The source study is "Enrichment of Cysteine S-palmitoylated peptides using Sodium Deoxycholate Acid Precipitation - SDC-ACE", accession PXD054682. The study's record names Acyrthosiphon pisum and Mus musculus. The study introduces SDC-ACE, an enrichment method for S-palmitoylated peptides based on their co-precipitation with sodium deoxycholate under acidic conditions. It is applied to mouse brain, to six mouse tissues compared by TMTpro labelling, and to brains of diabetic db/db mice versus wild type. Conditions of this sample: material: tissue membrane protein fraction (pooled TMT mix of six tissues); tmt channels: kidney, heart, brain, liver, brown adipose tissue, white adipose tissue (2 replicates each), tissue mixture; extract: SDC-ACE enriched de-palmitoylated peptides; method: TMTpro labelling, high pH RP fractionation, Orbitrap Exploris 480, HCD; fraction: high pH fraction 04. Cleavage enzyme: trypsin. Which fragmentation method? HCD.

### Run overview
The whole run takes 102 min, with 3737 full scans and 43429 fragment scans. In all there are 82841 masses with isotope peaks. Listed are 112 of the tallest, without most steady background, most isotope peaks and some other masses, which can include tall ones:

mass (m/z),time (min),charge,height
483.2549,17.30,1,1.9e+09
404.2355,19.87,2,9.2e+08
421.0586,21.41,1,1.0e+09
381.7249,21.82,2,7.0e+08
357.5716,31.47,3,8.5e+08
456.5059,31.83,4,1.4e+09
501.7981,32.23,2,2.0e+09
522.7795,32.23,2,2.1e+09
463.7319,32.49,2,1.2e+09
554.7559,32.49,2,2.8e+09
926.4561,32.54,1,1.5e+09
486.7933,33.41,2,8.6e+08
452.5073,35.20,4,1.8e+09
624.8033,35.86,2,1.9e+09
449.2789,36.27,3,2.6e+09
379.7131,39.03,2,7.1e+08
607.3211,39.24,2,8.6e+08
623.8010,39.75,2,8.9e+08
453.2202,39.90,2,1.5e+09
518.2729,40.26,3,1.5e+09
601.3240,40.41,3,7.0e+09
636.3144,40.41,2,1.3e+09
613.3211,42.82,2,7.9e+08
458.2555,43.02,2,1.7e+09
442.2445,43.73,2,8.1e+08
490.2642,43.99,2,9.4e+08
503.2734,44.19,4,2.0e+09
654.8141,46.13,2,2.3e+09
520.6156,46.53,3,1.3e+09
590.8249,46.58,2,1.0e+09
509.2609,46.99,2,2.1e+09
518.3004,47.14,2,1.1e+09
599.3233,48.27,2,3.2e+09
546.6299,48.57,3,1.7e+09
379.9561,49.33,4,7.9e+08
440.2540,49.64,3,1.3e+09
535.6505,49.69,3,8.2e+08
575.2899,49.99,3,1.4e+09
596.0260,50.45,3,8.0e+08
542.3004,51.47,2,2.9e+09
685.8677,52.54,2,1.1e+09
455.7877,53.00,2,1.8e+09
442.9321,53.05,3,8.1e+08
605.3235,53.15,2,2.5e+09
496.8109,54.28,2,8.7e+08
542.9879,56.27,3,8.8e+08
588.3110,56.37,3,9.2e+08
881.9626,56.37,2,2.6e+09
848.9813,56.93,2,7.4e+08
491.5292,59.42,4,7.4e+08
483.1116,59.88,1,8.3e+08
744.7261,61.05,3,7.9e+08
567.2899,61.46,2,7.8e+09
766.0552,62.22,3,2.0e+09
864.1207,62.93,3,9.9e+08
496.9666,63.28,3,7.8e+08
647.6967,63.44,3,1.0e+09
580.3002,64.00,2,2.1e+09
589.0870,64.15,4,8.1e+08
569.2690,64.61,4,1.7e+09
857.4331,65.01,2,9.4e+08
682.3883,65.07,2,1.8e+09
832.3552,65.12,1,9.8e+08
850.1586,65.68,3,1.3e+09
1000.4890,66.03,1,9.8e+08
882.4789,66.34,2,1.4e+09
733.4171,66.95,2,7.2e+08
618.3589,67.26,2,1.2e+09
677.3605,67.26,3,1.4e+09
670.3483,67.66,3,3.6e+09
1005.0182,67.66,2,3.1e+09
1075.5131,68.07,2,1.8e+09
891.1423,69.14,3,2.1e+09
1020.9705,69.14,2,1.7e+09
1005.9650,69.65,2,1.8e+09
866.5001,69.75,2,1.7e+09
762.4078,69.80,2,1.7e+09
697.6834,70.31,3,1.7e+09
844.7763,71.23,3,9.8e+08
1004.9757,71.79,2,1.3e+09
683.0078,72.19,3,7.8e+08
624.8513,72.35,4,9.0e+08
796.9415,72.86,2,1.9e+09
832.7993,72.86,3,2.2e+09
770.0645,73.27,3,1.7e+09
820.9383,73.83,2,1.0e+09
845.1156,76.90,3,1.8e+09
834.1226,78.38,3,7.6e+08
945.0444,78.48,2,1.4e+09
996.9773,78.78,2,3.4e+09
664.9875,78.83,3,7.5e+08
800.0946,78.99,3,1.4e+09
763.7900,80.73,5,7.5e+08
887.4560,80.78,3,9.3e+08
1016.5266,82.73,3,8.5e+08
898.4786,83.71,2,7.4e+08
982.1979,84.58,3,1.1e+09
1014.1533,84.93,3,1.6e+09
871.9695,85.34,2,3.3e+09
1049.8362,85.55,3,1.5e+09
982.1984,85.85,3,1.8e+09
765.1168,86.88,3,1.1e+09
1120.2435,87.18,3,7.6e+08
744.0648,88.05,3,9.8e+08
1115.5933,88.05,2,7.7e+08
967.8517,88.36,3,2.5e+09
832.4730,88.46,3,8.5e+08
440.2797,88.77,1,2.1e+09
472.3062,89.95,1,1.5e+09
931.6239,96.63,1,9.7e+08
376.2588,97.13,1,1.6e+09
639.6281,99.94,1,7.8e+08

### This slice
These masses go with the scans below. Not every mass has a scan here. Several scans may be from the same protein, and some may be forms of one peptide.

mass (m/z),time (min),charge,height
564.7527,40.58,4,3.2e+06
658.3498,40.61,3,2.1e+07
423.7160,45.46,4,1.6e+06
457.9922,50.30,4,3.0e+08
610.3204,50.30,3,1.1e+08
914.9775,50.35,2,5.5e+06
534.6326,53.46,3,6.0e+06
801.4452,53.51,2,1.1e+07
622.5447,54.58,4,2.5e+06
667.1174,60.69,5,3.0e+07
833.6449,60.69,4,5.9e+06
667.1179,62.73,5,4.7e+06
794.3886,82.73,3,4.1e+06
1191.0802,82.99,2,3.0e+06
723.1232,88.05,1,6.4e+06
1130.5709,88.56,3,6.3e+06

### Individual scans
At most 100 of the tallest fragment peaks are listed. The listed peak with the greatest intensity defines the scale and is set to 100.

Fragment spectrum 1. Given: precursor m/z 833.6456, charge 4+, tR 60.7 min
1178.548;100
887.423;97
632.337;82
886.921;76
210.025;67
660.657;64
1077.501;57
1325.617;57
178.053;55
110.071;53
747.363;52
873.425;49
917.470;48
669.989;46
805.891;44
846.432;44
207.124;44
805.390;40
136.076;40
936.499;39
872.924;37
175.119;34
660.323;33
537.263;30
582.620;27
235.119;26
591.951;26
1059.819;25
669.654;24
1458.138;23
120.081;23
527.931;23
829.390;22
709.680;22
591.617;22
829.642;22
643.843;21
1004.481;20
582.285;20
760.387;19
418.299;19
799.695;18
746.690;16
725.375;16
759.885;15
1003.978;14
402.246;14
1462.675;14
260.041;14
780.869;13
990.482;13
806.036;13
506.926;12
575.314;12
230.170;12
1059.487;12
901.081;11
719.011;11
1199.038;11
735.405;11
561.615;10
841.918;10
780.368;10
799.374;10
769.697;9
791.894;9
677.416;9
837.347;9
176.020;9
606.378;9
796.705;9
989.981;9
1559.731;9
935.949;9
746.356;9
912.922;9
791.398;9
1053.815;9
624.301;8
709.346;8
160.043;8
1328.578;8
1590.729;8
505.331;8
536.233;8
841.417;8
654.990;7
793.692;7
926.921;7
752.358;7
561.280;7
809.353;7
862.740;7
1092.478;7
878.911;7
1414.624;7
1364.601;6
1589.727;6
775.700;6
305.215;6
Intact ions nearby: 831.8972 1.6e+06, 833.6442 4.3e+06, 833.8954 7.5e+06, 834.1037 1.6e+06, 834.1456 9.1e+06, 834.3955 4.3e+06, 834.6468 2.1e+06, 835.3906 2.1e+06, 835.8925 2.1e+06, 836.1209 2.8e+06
What each peak is:
  110.071 imm. H
  120.081 imm. F
  136.076 imm. Y
  175.119 y1
  207.124 int(PH-CO)
  235.119 int(PH)
  305.215 tag ion
  402.246 y3
  418.299 b1
  505.331 b2
  537.263 b12³⁺
  575.314 b9²⁺
  591.617 b13³⁺
  591.951 b13³⁺+i
  606.378 b3
  632.337 y5
  643.843 b10²⁺
  669.654 b15³⁺
  669.989 b15³⁺+i
  677.416 b4
  725.375 b11²⁺
  747.363 y6
  752.358 b17³⁺
  780.368 y13²⁺
  780.869 y13²⁺+i
  805.390 b12²⁺
  805.891 b12²⁺+i
  829.390 b19³⁺
  846.432 y7
  886.921 b13²⁺
  887.423 b13²⁺+i
  917.470 y8
  936.499 b7
  1003.978 b15²⁺
  1004.481 b15²⁺+i
  1059.487 y9-H2O
  1077.501 y9
  1178.548 y10
  1199.038 b18-H2O²⁺
  1325.617 y11
  1462.675 y12
  1559.731 y13
Peptide call: (+304.21)-ISTASGDGRHYC(+57.02)YPHFTC(+57.02)AVDTENIR
Match probability: 99%

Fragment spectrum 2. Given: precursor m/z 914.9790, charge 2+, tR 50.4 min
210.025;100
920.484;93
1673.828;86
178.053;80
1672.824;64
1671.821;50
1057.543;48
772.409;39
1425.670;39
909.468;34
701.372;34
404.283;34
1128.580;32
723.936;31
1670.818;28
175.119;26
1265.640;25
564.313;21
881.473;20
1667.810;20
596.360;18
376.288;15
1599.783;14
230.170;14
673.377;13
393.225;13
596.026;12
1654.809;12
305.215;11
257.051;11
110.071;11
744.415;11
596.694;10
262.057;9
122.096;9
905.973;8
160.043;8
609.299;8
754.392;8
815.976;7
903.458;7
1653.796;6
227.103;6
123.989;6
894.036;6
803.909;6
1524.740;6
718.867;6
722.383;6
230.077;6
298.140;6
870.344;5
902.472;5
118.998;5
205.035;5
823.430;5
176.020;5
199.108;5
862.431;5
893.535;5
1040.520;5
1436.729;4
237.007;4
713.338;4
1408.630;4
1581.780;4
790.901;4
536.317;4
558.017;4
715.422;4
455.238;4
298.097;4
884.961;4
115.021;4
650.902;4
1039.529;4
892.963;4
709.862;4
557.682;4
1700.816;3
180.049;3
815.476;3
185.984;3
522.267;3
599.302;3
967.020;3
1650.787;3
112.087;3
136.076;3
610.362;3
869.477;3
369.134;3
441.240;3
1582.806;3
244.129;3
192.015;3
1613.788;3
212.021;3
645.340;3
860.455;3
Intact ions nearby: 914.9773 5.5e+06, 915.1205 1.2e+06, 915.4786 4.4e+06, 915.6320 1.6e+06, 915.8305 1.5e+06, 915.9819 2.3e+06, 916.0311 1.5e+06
What each peak is:
  110.071 imm. H
  112.087 imm. R-NH3
  175.119 y1
  199.108 int(PT)
  298.097 int(C(+57.02)H)
  305.215 tag ion
  369.134 int(C(+57.02)HA)
  376.288 a1
  393.225 y3
  404.283 b1
  522.267 y4
  536.317 a2
  564.313 b2
  599.302 int(PTLSEA)
  609.299 y5
  645.340 b9-H2O²⁺
  673.377 a3
  701.372 b3
  709.862 b10-H2O²⁺
  713.338 y12²⁺
  718.867 b10²⁺
  722.383 y6
  744.415 a4
  754.392 b11²⁺
  772.409 b4
  823.430 y7
  881.473 a5
  902.472 y8-H2O
  903.458 y8-NH3
  905.973 precursor-H2O²⁺
  909.468 b5
  920.484 y8
  1039.529 y9-H2O
  1040.520 y9-NH3
  1057.543 y9
  1128.580 y10
  1265.640 y11
  1408.630 y12-NH3
  1425.670 y12
  1436.729 b10
Peptide call: (+304.21)-VC(+57.02)HAHPTLSEAFR
Match probability: 99%

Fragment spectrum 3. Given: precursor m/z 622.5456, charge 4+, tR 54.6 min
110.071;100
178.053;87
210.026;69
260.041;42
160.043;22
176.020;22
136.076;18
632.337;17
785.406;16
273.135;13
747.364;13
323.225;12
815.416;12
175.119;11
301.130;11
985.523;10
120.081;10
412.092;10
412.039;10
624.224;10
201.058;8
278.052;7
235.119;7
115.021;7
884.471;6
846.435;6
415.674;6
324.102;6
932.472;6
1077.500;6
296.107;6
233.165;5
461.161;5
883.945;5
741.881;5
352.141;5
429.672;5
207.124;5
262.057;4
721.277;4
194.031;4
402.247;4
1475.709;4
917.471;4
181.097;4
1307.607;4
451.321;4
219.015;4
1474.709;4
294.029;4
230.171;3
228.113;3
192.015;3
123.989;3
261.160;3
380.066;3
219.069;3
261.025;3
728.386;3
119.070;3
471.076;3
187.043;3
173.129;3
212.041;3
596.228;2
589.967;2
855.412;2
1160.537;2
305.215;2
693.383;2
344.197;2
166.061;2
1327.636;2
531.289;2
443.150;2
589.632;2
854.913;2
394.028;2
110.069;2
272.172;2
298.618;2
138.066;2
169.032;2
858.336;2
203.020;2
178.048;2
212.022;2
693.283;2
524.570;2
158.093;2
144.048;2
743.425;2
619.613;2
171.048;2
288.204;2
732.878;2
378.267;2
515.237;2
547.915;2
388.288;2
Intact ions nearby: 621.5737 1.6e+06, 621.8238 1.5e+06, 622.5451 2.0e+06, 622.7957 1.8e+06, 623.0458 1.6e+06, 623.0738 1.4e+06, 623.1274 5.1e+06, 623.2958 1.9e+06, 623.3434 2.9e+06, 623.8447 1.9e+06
Relative to scan 1, the neutral mass is about 844.40 Da lighter. Shared peaks include scan 1's y1, y3, y5, y6, y7, y8 and y9. Moved by the same mass, divided by the ion's charge: scan 1's b19³⁺ to 547.915 (b10³⁺ here).
What each peak is:
  110.071 imm. H
  120.081 imm. F
  136.076 imm. Y
  158.093 y1-NH3
  175.119 y1
  288.204 y2
  305.215 tag ion
  402.247 y3
  531.289 y4
  547.915 b10³⁺
  632.337 y5
  747.364 y6
  846.435 y7
  917.471 y8
  1077.500 y9
  1160.537 y10-H2O
  1307.607 y11-H2O
Peptide call: (+304.21)-HYC(+57.02)YPHFTC(+57.02)AVDTENIR
Match probability: 99%

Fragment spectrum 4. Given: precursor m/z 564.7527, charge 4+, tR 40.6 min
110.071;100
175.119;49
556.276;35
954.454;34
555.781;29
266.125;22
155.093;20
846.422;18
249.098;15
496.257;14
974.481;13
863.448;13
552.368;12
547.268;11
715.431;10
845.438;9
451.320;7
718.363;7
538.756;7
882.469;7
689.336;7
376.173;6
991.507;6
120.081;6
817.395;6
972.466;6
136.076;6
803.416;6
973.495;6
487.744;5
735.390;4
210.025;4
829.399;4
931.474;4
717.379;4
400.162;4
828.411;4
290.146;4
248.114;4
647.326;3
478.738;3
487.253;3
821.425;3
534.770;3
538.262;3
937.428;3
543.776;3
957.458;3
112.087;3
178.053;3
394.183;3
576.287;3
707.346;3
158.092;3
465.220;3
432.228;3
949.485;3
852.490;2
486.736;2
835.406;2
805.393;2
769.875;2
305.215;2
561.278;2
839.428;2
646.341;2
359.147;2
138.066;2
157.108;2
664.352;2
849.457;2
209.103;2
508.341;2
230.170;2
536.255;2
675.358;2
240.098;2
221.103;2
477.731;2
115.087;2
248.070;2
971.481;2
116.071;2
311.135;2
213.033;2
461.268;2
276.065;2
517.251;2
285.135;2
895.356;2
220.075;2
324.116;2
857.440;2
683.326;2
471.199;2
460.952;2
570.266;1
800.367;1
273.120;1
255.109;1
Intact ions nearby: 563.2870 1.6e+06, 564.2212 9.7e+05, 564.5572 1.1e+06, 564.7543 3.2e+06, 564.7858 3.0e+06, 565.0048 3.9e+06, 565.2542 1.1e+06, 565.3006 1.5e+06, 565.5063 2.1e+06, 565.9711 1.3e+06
What each peak is:
  110.071 imm. H
  120.081 imm. F
  136.076 imm. Y
  220.075 a2
  248.070 b2
  305.215 tag ion
  324.116 b5²⁺
  400.162 int(DFH)
  451.320 y1
  471.199 int(DFHA)
  552.368 y2
  715.431 y3
  769.875 y10²⁺
  805.393 y11²⁺
  852.490 y4
Peptide call: SC(+57.02)DFHAAENNEEHYTK(+304.21)
Match probability: 80%

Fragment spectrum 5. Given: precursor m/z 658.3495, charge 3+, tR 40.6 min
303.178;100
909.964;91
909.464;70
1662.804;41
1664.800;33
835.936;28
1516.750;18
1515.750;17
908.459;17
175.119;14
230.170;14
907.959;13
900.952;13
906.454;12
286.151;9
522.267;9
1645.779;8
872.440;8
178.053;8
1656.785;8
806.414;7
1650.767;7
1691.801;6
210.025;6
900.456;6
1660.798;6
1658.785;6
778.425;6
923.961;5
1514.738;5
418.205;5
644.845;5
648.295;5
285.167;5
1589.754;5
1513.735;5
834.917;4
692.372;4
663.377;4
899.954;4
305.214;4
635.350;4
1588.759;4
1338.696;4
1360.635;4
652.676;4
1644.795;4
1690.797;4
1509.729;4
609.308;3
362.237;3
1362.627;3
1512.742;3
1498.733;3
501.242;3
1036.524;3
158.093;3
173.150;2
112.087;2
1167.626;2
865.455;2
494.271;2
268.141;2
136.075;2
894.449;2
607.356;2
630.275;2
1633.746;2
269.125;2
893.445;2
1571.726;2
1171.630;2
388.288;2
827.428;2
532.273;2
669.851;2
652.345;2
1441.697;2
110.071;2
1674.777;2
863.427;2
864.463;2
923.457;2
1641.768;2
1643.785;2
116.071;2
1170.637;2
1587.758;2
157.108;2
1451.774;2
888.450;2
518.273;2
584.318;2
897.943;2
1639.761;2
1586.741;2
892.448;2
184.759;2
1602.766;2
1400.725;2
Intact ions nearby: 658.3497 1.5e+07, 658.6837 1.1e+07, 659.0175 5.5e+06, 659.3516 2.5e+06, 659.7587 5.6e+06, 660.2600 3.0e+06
What each peak is:
  112.087 imm. R-NH3
  157.108 y1-H2O
  158.093 y1-NH3
  175.119 y1
  285.167 y2-H2O
  286.151 y2-NH3
  303.178 y2
  305.214 tag ion
  362.237 b1
  418.205 y3
  494.271 a2
  522.267 b2
  584.318 y7²⁺
  607.356 a3
  635.350 b3
  648.295 y5
  652.345 precursor-H2O³⁺
  652.676 precursor-NH3³⁺
  663.377 b7²⁺
  669.851 y9²⁺
  692.372 b4
  778.425 b9²⁺
  806.414 b5
  827.428 b10-NH3²⁺
  835.936 b10²⁺
  865.455 a6
  893.445 b6
  894.449 b6+i
  1167.626 y7
  1338.696 y9
  1451.774 y10
Peptide call: (+304.21)-GC(+57.02)LGNSK(+304.21)TEDQR
Match probability: 99%

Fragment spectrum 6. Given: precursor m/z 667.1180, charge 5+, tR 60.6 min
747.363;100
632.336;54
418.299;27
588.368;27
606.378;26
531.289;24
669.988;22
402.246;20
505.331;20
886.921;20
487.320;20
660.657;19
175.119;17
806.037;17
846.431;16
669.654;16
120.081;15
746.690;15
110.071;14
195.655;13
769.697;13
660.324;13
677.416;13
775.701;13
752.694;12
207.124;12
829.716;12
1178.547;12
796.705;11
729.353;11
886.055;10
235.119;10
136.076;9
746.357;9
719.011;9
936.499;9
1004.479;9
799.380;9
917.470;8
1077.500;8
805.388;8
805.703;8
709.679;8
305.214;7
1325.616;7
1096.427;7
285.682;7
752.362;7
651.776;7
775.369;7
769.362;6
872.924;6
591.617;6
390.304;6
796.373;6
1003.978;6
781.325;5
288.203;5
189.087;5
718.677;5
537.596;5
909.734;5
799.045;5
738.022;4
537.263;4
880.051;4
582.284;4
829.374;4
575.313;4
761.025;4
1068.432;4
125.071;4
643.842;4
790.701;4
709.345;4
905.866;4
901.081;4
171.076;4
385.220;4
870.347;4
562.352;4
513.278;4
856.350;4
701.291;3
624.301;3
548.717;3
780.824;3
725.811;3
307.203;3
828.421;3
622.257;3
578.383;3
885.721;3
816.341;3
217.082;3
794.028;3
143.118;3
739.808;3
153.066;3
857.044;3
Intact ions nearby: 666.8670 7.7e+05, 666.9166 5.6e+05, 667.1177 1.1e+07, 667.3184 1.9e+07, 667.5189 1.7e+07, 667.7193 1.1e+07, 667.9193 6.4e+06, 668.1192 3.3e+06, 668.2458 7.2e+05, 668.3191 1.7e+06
Same neutral mass as scan 1, at another charge and at about the same time. Recurring here: that scan's y3, y5, y6, y7, y8, y9, y10 and y11.
What each peak is:
  110.071 imm. H
  120.081 imm. F
  136.076 imm. Y
  171.076 int(ST-H2O)
  175.119 y1
  189.087 int(ST)
  207.124 int(PH-CO)
  217.082 int(DT)
  235.119 int(PH)
  288.203 y2
  305.214 tag ion
  385.220 y3-NH3
  390.304 a1
  402.246 y3
  418.299 b1
  487.320 b2-H2O
  505.331 b2
  513.278 y4-H2O
  531.289 y4
  537.263 b12³⁺
  537.596 b12³⁺+i
  575.313 b9²⁺
  578.383 a3
  588.368 b3-H2O
  591.617 b13³⁺
  606.378 b3
  632.336 y5
  643.842 b10²⁺
  669.654 b15³⁺
  669.988 b15³⁺+i
  677.416 b4
  718.677 b16³⁺
  719.011 b16³⁺+i
  729.353 y6-H2O
  747.363 y6
  752.362 b17³⁺
  752.694 b17³⁺+i
  805.388 b12²⁺
  805.703 b18³⁺
  806.037 b18³⁺+i
  828.421 y7-H2O
  829.374 b19³⁺
  829.716 b19³⁺+i
  846.431 y7
  885.721 y22³⁺
  886.921 b13²⁺
  917.470 y8
  936.499 b7
  1003.978 b15²⁺
  1004.479 b15²⁺+i
  1077.500 y9
  1178.547 y10
  1325.616 y11
Peptide call: (+304.21)-ISTASGDGRHYC(+57.02)YPHFTC(+57.02)AVDTENIR
Match probability: 99%

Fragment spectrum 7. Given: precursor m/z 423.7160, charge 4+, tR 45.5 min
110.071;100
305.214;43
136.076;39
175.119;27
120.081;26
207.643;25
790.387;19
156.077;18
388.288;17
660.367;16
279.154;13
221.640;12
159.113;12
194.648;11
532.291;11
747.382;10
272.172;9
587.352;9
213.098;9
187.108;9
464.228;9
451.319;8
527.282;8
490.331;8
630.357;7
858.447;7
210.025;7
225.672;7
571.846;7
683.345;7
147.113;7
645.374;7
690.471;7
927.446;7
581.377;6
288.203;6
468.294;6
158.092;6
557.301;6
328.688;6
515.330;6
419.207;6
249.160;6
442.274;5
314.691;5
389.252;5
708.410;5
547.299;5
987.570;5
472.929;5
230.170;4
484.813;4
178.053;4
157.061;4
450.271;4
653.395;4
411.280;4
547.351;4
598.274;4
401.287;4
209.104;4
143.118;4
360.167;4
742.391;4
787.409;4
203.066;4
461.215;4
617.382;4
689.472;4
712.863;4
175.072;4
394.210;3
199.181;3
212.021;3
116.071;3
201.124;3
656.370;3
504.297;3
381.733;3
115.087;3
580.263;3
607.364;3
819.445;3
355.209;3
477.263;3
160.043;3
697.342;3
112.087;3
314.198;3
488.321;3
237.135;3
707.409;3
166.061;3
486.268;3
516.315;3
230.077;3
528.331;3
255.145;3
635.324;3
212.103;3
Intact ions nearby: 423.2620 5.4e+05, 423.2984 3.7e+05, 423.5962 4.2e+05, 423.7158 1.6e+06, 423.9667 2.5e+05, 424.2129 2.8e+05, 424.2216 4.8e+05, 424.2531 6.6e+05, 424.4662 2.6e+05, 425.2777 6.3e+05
What each peak is:
  110.071 imm. H
  120.081 imm. F
  156.077 y1
  213.098 y2
  221.640 b1²⁺
  279.154 b2²⁺
  305.214 tag ion
  328.688 b3²⁺
  360.167 y3
  394.210 b4²⁺
  442.274 b1
  461.215 y4
  557.301 b2
  580.263 y5-H2O
  598.274 y5
  656.370 b3
  697.342 y6
  787.409 b4
  858.447 b5
Peptide call: (+304.21)-HDVMAHVHTFGH
Match probability: 99%

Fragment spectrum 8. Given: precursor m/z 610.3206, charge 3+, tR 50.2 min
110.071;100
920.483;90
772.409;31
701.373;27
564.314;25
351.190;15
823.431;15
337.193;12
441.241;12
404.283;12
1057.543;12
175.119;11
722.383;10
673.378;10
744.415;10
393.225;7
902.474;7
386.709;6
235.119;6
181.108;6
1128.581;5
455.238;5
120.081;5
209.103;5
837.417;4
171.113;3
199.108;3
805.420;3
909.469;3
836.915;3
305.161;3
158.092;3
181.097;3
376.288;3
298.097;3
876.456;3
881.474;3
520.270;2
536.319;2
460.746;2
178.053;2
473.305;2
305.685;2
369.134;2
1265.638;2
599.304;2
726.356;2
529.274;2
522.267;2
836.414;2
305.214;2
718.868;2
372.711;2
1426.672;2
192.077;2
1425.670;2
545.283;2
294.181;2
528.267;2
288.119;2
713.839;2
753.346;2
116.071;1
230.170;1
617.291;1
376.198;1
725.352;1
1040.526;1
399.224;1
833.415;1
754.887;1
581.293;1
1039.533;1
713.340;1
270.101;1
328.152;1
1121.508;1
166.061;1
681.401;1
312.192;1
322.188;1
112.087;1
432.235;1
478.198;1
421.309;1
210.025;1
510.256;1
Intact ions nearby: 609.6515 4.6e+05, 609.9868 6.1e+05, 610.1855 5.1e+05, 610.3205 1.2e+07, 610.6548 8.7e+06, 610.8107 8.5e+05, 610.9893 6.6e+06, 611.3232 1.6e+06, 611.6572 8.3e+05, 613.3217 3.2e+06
Same neutral mass as scan 2, at another charge and at about the same time. Recurring here: that scan's y6, y7, y8, y9, y10, y11, y12 and y12²⁺.
What each peak is:
  110.071 imm. H
  112.087 imm. R-NH3
  120.081 imm. F
  158.092 y1-NH3
  171.113 int(PT-CO)
  175.119 y1
  181.097 int(PT-H2O)
  181.108 int(HA-CO)
  199.108 int(PT)
  209.103 int(HA)
  235.119 int(HP)
  270.101 int(C(+57.02)H-CO)
  288.119 int(SEA)
  294.181 int(PTL-H2O)
  298.097 int(C(+57.02)H)
  305.161 y2-NH3
  305.214 tag ion
  312.192 int(PTL)
  322.188 y2
  351.190 b3²⁺
  369.134 int(C(+57.02)HA)
  376.198 y3-NH3
  376.288 a1
  386.709 b4²⁺
  393.225 y3
  399.224 int(PTLS)
  404.283 b1
  455.238 b5²⁺
  460.746 y8²⁺
  520.270 y9-H2O²⁺
  522.267 y4
  528.267 int(PTLSE)
  529.274 y9²⁺
  536.319 a2
  545.283 b7-H2O²⁺
  564.314 b2
  599.304 int(PTLSEA)
  673.378 a3
  701.373 b3
  713.340 y12²⁺
  713.839 y12²⁺+i
  718.868 b10²⁺
  722.383 y6
  744.415 a4
  772.409 b4
  805.420 y7-H2O
  823.431 y7
  881.474 a5
  902.474 y8-H2O
  909.469 b5
  920.483 y8
  1039.533 y9-H2O
  1040.526 y9-NH3
  1057.543 y9
  1128.581 y10
  1265.638 y11
  1425.670 y12
  1426.672 y12+i
Peptide call: (+304.21)-VC(+57.02)HAHPTLSEAFR
Match probability: 99%

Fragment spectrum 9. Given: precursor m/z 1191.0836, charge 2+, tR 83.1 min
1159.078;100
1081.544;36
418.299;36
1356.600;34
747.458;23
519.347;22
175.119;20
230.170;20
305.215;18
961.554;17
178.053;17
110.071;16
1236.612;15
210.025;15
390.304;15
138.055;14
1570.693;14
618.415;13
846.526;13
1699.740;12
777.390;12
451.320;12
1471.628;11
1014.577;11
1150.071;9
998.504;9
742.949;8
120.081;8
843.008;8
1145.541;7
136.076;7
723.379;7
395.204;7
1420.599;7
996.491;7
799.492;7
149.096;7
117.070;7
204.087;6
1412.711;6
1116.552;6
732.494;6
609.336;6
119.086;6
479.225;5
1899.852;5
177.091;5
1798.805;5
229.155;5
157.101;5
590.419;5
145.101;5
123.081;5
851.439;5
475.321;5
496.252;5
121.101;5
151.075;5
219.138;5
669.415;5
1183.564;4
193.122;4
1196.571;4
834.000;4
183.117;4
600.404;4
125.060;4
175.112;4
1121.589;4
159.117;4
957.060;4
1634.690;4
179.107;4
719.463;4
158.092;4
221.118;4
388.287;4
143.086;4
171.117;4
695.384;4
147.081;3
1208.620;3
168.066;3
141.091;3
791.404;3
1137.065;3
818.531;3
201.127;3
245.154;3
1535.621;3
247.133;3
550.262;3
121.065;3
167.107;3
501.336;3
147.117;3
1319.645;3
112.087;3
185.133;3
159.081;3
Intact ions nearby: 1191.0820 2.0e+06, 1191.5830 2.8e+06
What each peak is:
  112.087 imm. R-NH3
  120.081 imm. F
  136.076 imm. Y
  158.092 y1-NH3
  175.119 y1
  305.215 tag ion
  390.304 a1
  395.204 y3
  418.299 b1
  479.225 y4-NH3
  496.252 y4
  501.336 b2-H2O
  519.347 b2
  590.419 a3
  600.404 b3-H2O
  609.336 y5
  618.415 b3
  719.463 a4
  723.379 y6
  747.458 b4
  818.531 a5
  846.526 b5
  851.439 y7
  961.554 b6
  998.504 y8
  1081.544 y9-CH4SO
  1121.589 b7
  1145.541 y9
  1159.078 precursor-CH4SO²⁺
  1196.571 y10-CH4SO
  1208.620 a8
  1236.612 b8
  1319.645 b9-CH4SO
  1356.600 y11-CH4SO
  1420.599 y11
  1471.628 y12-CH4SO
  1535.621 y12
  1570.693 y13-CH4SO
  1634.690 y13
  1699.740 y14-CH4SO
  1798.805 y15-CH4SO
  1899.852 y16-CH4SO
Peptide call: (+304.21)-LTVEVDC(+57.02)DM(+15.99)FQNLTGYR
Match probability: 90%

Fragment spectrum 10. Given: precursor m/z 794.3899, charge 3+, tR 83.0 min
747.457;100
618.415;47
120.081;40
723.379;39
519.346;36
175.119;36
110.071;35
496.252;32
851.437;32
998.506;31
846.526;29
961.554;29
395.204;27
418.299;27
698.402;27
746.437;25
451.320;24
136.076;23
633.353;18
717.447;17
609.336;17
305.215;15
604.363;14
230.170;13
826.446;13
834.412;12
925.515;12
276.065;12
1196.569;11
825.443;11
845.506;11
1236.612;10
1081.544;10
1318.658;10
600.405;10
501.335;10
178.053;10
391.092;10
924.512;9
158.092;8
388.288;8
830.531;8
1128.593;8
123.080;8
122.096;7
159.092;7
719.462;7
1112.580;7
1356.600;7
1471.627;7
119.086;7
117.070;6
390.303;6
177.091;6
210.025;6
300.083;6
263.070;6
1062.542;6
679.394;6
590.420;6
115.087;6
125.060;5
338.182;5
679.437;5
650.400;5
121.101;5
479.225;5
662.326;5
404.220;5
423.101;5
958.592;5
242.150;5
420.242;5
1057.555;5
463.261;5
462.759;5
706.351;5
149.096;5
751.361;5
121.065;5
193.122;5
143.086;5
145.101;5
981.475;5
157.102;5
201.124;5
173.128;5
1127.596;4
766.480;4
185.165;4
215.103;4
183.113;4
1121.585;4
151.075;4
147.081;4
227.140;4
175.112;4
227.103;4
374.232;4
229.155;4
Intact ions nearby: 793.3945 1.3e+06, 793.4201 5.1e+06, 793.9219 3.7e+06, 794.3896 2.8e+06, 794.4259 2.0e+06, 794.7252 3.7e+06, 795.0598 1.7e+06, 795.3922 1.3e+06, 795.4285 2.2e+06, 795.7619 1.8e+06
Same neutral mass as scan 9, in a different charge state and at about the same time. The peaks in common include scan 9's b8, y1, y3, y4, y5, y6, y7 and y8.
What each peak is:
  120.081 imm. F
  136.076 imm. Y
  158.092 y1-NH3
  173.128 int(TV-CO)
  175.119 y1
  183.113 int(TV-H2O)
  201.124 int(TV)
  215.103 int(VD)
  263.070 int(DM(+15.99))
  276.065 int(DC(+57.02))
  305.215 tag ion
  338.182 y2
  390.303 a1
  391.092 int(DC(+57.02)D)
  395.204 y3
  418.299 b1
  423.101 int(C(+57.02)DM(+15.99))
  479.225 y4-NH3
  496.252 y4
  501.335 b2-H2O
  519.346 b2
  590.420 a3
  600.405 b3-H2O
  609.336 y5
  618.415 b3
  706.351 y6-NH3
  719.462 a4
  723.379 y6
  747.457 b4
  834.412 y7-NH3
  846.526 b5
  851.437 y7
  961.554 b6
  981.475 y8-NH3
  998.506 y8
  1081.544 y9-CH4SO
  1121.585 b7
  1196.569 y10-CH4SO
  1236.612 b8
  1356.600 y11-CH4SO
  1471.627 y12-CH4SO
Peptide call: (+304.21)-LTVEVDC(+57.02)DM(+15.99)FQNLTGYR
Match probability: 99%

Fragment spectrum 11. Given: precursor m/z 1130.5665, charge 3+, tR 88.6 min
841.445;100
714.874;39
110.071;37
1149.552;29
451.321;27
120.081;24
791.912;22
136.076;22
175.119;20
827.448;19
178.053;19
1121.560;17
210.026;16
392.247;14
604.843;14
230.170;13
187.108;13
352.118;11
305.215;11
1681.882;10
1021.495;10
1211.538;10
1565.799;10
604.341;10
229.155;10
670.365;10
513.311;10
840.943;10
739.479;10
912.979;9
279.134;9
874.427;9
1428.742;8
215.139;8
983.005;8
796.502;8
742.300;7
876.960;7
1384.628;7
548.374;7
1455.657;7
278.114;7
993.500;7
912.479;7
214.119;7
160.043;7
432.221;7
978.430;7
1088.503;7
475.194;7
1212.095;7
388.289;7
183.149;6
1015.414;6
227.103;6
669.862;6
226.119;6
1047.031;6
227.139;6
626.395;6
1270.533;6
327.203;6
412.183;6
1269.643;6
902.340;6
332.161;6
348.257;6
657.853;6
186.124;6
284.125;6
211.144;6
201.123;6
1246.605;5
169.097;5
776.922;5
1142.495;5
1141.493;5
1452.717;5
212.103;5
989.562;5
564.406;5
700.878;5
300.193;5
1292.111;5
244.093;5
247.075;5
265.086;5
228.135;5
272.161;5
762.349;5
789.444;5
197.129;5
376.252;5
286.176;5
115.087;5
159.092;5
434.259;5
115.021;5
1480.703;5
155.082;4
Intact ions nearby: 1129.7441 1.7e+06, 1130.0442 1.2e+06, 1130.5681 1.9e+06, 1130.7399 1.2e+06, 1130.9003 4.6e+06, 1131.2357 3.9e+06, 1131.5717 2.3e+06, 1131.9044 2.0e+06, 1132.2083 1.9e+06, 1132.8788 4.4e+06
What each peak is:
  110.071 imm. H
  136.076 imm. Y
  175.119 y1
  305.215 tag ion
  348.257 a1
  376.252 b1
  513.311 b2
  604.341 b10²⁺
  604.843 b10²⁺+i
  626.395 b3
  669.862 b11²⁺
  670.365 b11²⁺+i
  739.479 b4
  796.502 b5
  840.943 b14²⁺
  978.430 y9
  1141.493 y10
  1142.495 y10+i
  1270.533 y11
Peptide call: (+304.21)-AHILGPGAGEMVNEAALALEYGASC(+57.02)EDIAR
Match probability: 90%

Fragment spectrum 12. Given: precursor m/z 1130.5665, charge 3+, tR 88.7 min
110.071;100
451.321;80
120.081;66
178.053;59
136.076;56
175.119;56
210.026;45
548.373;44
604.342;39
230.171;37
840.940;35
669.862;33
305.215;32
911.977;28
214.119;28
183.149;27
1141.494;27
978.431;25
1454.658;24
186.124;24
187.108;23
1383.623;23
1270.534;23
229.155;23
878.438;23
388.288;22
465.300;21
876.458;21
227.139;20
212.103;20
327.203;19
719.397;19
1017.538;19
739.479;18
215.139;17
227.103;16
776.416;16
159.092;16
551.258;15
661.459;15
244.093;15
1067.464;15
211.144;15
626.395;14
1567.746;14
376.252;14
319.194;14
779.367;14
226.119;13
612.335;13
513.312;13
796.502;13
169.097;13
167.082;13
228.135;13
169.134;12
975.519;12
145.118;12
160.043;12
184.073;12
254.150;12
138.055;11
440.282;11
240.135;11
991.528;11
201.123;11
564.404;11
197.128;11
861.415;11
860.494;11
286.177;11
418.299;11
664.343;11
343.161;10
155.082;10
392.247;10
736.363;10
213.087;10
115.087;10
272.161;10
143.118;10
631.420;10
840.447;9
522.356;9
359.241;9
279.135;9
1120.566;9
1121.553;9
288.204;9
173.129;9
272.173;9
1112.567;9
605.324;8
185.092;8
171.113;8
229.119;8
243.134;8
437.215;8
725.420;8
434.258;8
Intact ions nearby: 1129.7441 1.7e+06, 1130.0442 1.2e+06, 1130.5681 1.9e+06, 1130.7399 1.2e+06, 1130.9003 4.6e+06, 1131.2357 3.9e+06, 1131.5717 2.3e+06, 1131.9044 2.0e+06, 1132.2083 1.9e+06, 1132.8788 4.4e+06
The same precursor as scan 11 and at about the same time. Shared peaks include that scan's b5, b10²⁺, b11²⁺, b14²⁺, y1, y9, y10 and y11.
What each peak is:
  110.071 imm. H
  136.076 imm. Y
  175.119 y1
  212.103 int(GPG)
  226.119 int(PGA)
  305.215 tag ion
  327.203 int(AALA)
  343.161 int(VNE)
  359.241 y3
  376.252 b1
  513.312 b2
  604.342 b10²⁺
  626.395 b3
  669.862 b11²⁺
  719.397 b12²⁺
  739.479 b4
  776.416 b13²⁺
  796.502 b5
  840.940 b14²⁺
  876.458 b15²⁺
  911.977 b16²⁺
  978.431 y9
  1141.494 y10
  1270.534 y11
  1383.623 y12
  1454.658 y13
  1567.746 y14
Peptide call: (+304.21)-AHILGPGAGEMVNEAALALEYGASC(+57.02)EDIAR
Match probability: 99%

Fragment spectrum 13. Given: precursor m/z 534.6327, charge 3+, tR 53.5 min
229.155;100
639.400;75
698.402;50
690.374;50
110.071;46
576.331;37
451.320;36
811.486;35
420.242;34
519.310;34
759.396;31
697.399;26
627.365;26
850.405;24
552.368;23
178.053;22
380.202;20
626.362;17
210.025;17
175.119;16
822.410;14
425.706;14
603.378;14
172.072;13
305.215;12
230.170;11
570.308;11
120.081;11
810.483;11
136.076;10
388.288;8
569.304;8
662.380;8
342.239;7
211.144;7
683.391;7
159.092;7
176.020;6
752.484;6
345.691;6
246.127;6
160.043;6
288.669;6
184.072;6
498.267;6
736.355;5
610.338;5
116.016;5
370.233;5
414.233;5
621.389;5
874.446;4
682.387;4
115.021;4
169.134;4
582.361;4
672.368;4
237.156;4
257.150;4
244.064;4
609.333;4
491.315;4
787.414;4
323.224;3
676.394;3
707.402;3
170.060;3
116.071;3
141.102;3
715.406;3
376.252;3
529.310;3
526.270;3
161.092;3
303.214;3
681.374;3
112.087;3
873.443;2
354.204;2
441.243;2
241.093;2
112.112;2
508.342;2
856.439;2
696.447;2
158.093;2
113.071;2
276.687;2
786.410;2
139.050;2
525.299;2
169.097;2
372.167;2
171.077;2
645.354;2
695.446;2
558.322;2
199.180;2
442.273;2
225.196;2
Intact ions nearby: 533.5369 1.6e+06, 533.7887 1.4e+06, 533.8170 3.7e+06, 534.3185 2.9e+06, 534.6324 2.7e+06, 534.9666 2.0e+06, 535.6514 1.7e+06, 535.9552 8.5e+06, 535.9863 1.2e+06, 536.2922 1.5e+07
What each peak is:
  276.687 y2²⁺
  305.215 tag ion
  420.242 b1
  451.320 y1
  491.315 a2
  519.310 b2
  552.368 y2
  558.322 b3-H2O
  576.331 b3
  621.389 y3-H2O
  639.400 y3
  662.380 a4
  672.368 b4-H2O
  690.374 b4
  752.484 y4
  822.410 a5
  850.405 b5
Peptide call: (+304.21)-DVGNC(+57.02)ISTK(+304.21)
Match probability: 99%

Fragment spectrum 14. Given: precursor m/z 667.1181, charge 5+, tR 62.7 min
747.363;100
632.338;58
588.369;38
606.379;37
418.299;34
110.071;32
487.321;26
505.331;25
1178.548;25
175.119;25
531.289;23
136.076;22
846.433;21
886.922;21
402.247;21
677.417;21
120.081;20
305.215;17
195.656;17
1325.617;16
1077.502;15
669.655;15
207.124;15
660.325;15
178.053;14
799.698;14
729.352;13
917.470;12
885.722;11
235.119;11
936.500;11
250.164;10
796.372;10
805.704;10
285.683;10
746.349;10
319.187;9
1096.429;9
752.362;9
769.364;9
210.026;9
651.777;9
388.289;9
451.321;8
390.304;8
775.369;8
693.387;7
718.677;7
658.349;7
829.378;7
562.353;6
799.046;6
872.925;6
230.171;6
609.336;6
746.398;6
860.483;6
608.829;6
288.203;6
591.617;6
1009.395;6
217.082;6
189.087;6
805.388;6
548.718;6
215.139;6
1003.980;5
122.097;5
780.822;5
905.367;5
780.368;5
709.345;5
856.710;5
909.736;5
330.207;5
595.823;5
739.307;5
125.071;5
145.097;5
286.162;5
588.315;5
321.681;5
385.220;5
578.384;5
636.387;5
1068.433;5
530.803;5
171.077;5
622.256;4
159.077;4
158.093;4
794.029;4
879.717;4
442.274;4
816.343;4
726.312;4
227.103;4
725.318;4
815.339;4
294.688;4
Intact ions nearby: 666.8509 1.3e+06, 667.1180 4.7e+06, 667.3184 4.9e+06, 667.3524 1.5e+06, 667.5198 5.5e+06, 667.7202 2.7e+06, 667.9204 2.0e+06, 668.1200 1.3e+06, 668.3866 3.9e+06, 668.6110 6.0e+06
Same precursor as scan 6, but 2 min later. Shared peaks include that scan's y5, y6, y7, y8, y9, y10, y11 and y22³⁺.
What each peak is:
  110.071 imm. H
  120.081 imm. F
  136.076 imm. Y
  158.093 y1-NH3
  159.077 int(AS)
  171.077 int(ST-H2O)
  175.119 y1
  189.087 int(ST)
  207.124 int(PH-CO)
  217.082 int(DT)
  235.119 int(PH)
  288.203 y2
  305.215 tag ion
  385.220 y3-NH3
  390.304 a1
  402.247 y3
  418.299 b1
  487.321 b2-H2O
  505.331 b2
  531.289 y4
  578.384 a3
  588.369 b3-H2O
  591.617 b13³⁺
  606.379 b3
  632.338 y5
  669.655 b15³⁺
  677.417 b4
  718.677 b16³⁺
  729.352 y6-H2O
  747.363 y6
  752.362 b17³⁺
  780.368 y13²⁺
  805.388 b12²⁺
  805.704 b18³⁺
  829.378 b19³⁺
  846.433 y7
  856.710 y21³⁺
  885.722 y22³⁺
  886.922 b13²⁺
  917.470 y8
  936.500 b7
  1003.980 b15²⁺
  1077.502 y9
  1178.548 y10
  1325.617 y11
Peptide call: (+304.21)-ISTASGDGRHYC(+57.02)YPHFTC(+57.02)AVDTENIR
Match probability: 99%

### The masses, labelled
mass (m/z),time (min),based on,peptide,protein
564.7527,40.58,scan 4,SC(+57.02)DFHAAENNEEHYTK(+304.21) (uncertain),"Epb42, if the peptide is right"
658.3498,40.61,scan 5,(+304.21)-GC(+57.02)LGNSK(+304.21)TEDQR,Gnas
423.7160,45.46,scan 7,(+304.21)-HDVMAHVHTFGH,Adsl
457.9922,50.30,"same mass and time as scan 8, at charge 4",(+304.21)-VC(+57.02)HAHPTLSEAFR,Dld
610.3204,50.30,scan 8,(+304.21)-VC(+57.02)HAHPTLSEAFR,Dld
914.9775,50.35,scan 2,(+304.21)-VC(+57.02)HAHPTLSEAFR,Dld
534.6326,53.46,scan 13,(+304.21)-DVGNC(+57.02)ISTK(+304.21),Epb42
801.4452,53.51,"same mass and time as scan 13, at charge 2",(+304.21)-DVGNC(+57.02)ISTK(+304.21),Epb42
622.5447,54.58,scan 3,(+304.21)-HYC(+57.02)YPHFTC(+57.02)AVDTENIR,Gnas (or a close relative)
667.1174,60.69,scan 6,(+304.21)-ISTASGDGRHYC(+57.02)YPHFTC(+57.02)AVDTENIR,Gnas
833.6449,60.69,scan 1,(+304.21)-ISTASGDGRHYC(+57.02)YPHFTC(+57.02)AVDTENIR,Gnas
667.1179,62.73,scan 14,(+304.21)-ISTASGDGRHYC(+57.02)YPHFTC(+57.02)AVDTENIR,Gnas
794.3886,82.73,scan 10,(+304.21)-LTVEVDC(+57.02)DM(+15.99)FQNLTGYR,Epb42
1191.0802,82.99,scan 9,(+304.21)-LTVEVDC(+57.02)DM(+15.99)FQNLTGYR,Epb42
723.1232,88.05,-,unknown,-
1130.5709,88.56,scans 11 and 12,(+304.21)-AHILGPGAGEMVNEAALALEYGASC(+57.02)EDIAR,Dld

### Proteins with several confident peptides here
- Scans 1, 3, 5, 6 and 14: 3 peptides of Guanine nucleotide-binding protein G(s) subunit alpha isoforms short (Gnas, P63094). These scans cover residues 2-13 and 348-373 of its 394 residues. 1 of the peptides could also come from a close relative.
- Scans 2, 8, 11 and 12: 2 peptides of Dihydrolipoyl dehydrogenase, mitochondrial (Dld, O08749). These scans cover residues 453-495 of its 509 residues.
- Scans 9, 10 and 13: 2 peptides of Protein 4.2 (Epb42, P49222). These scans cover residues 413-421 and 664-680 of its 691 residues. Scan 4 may belong here too.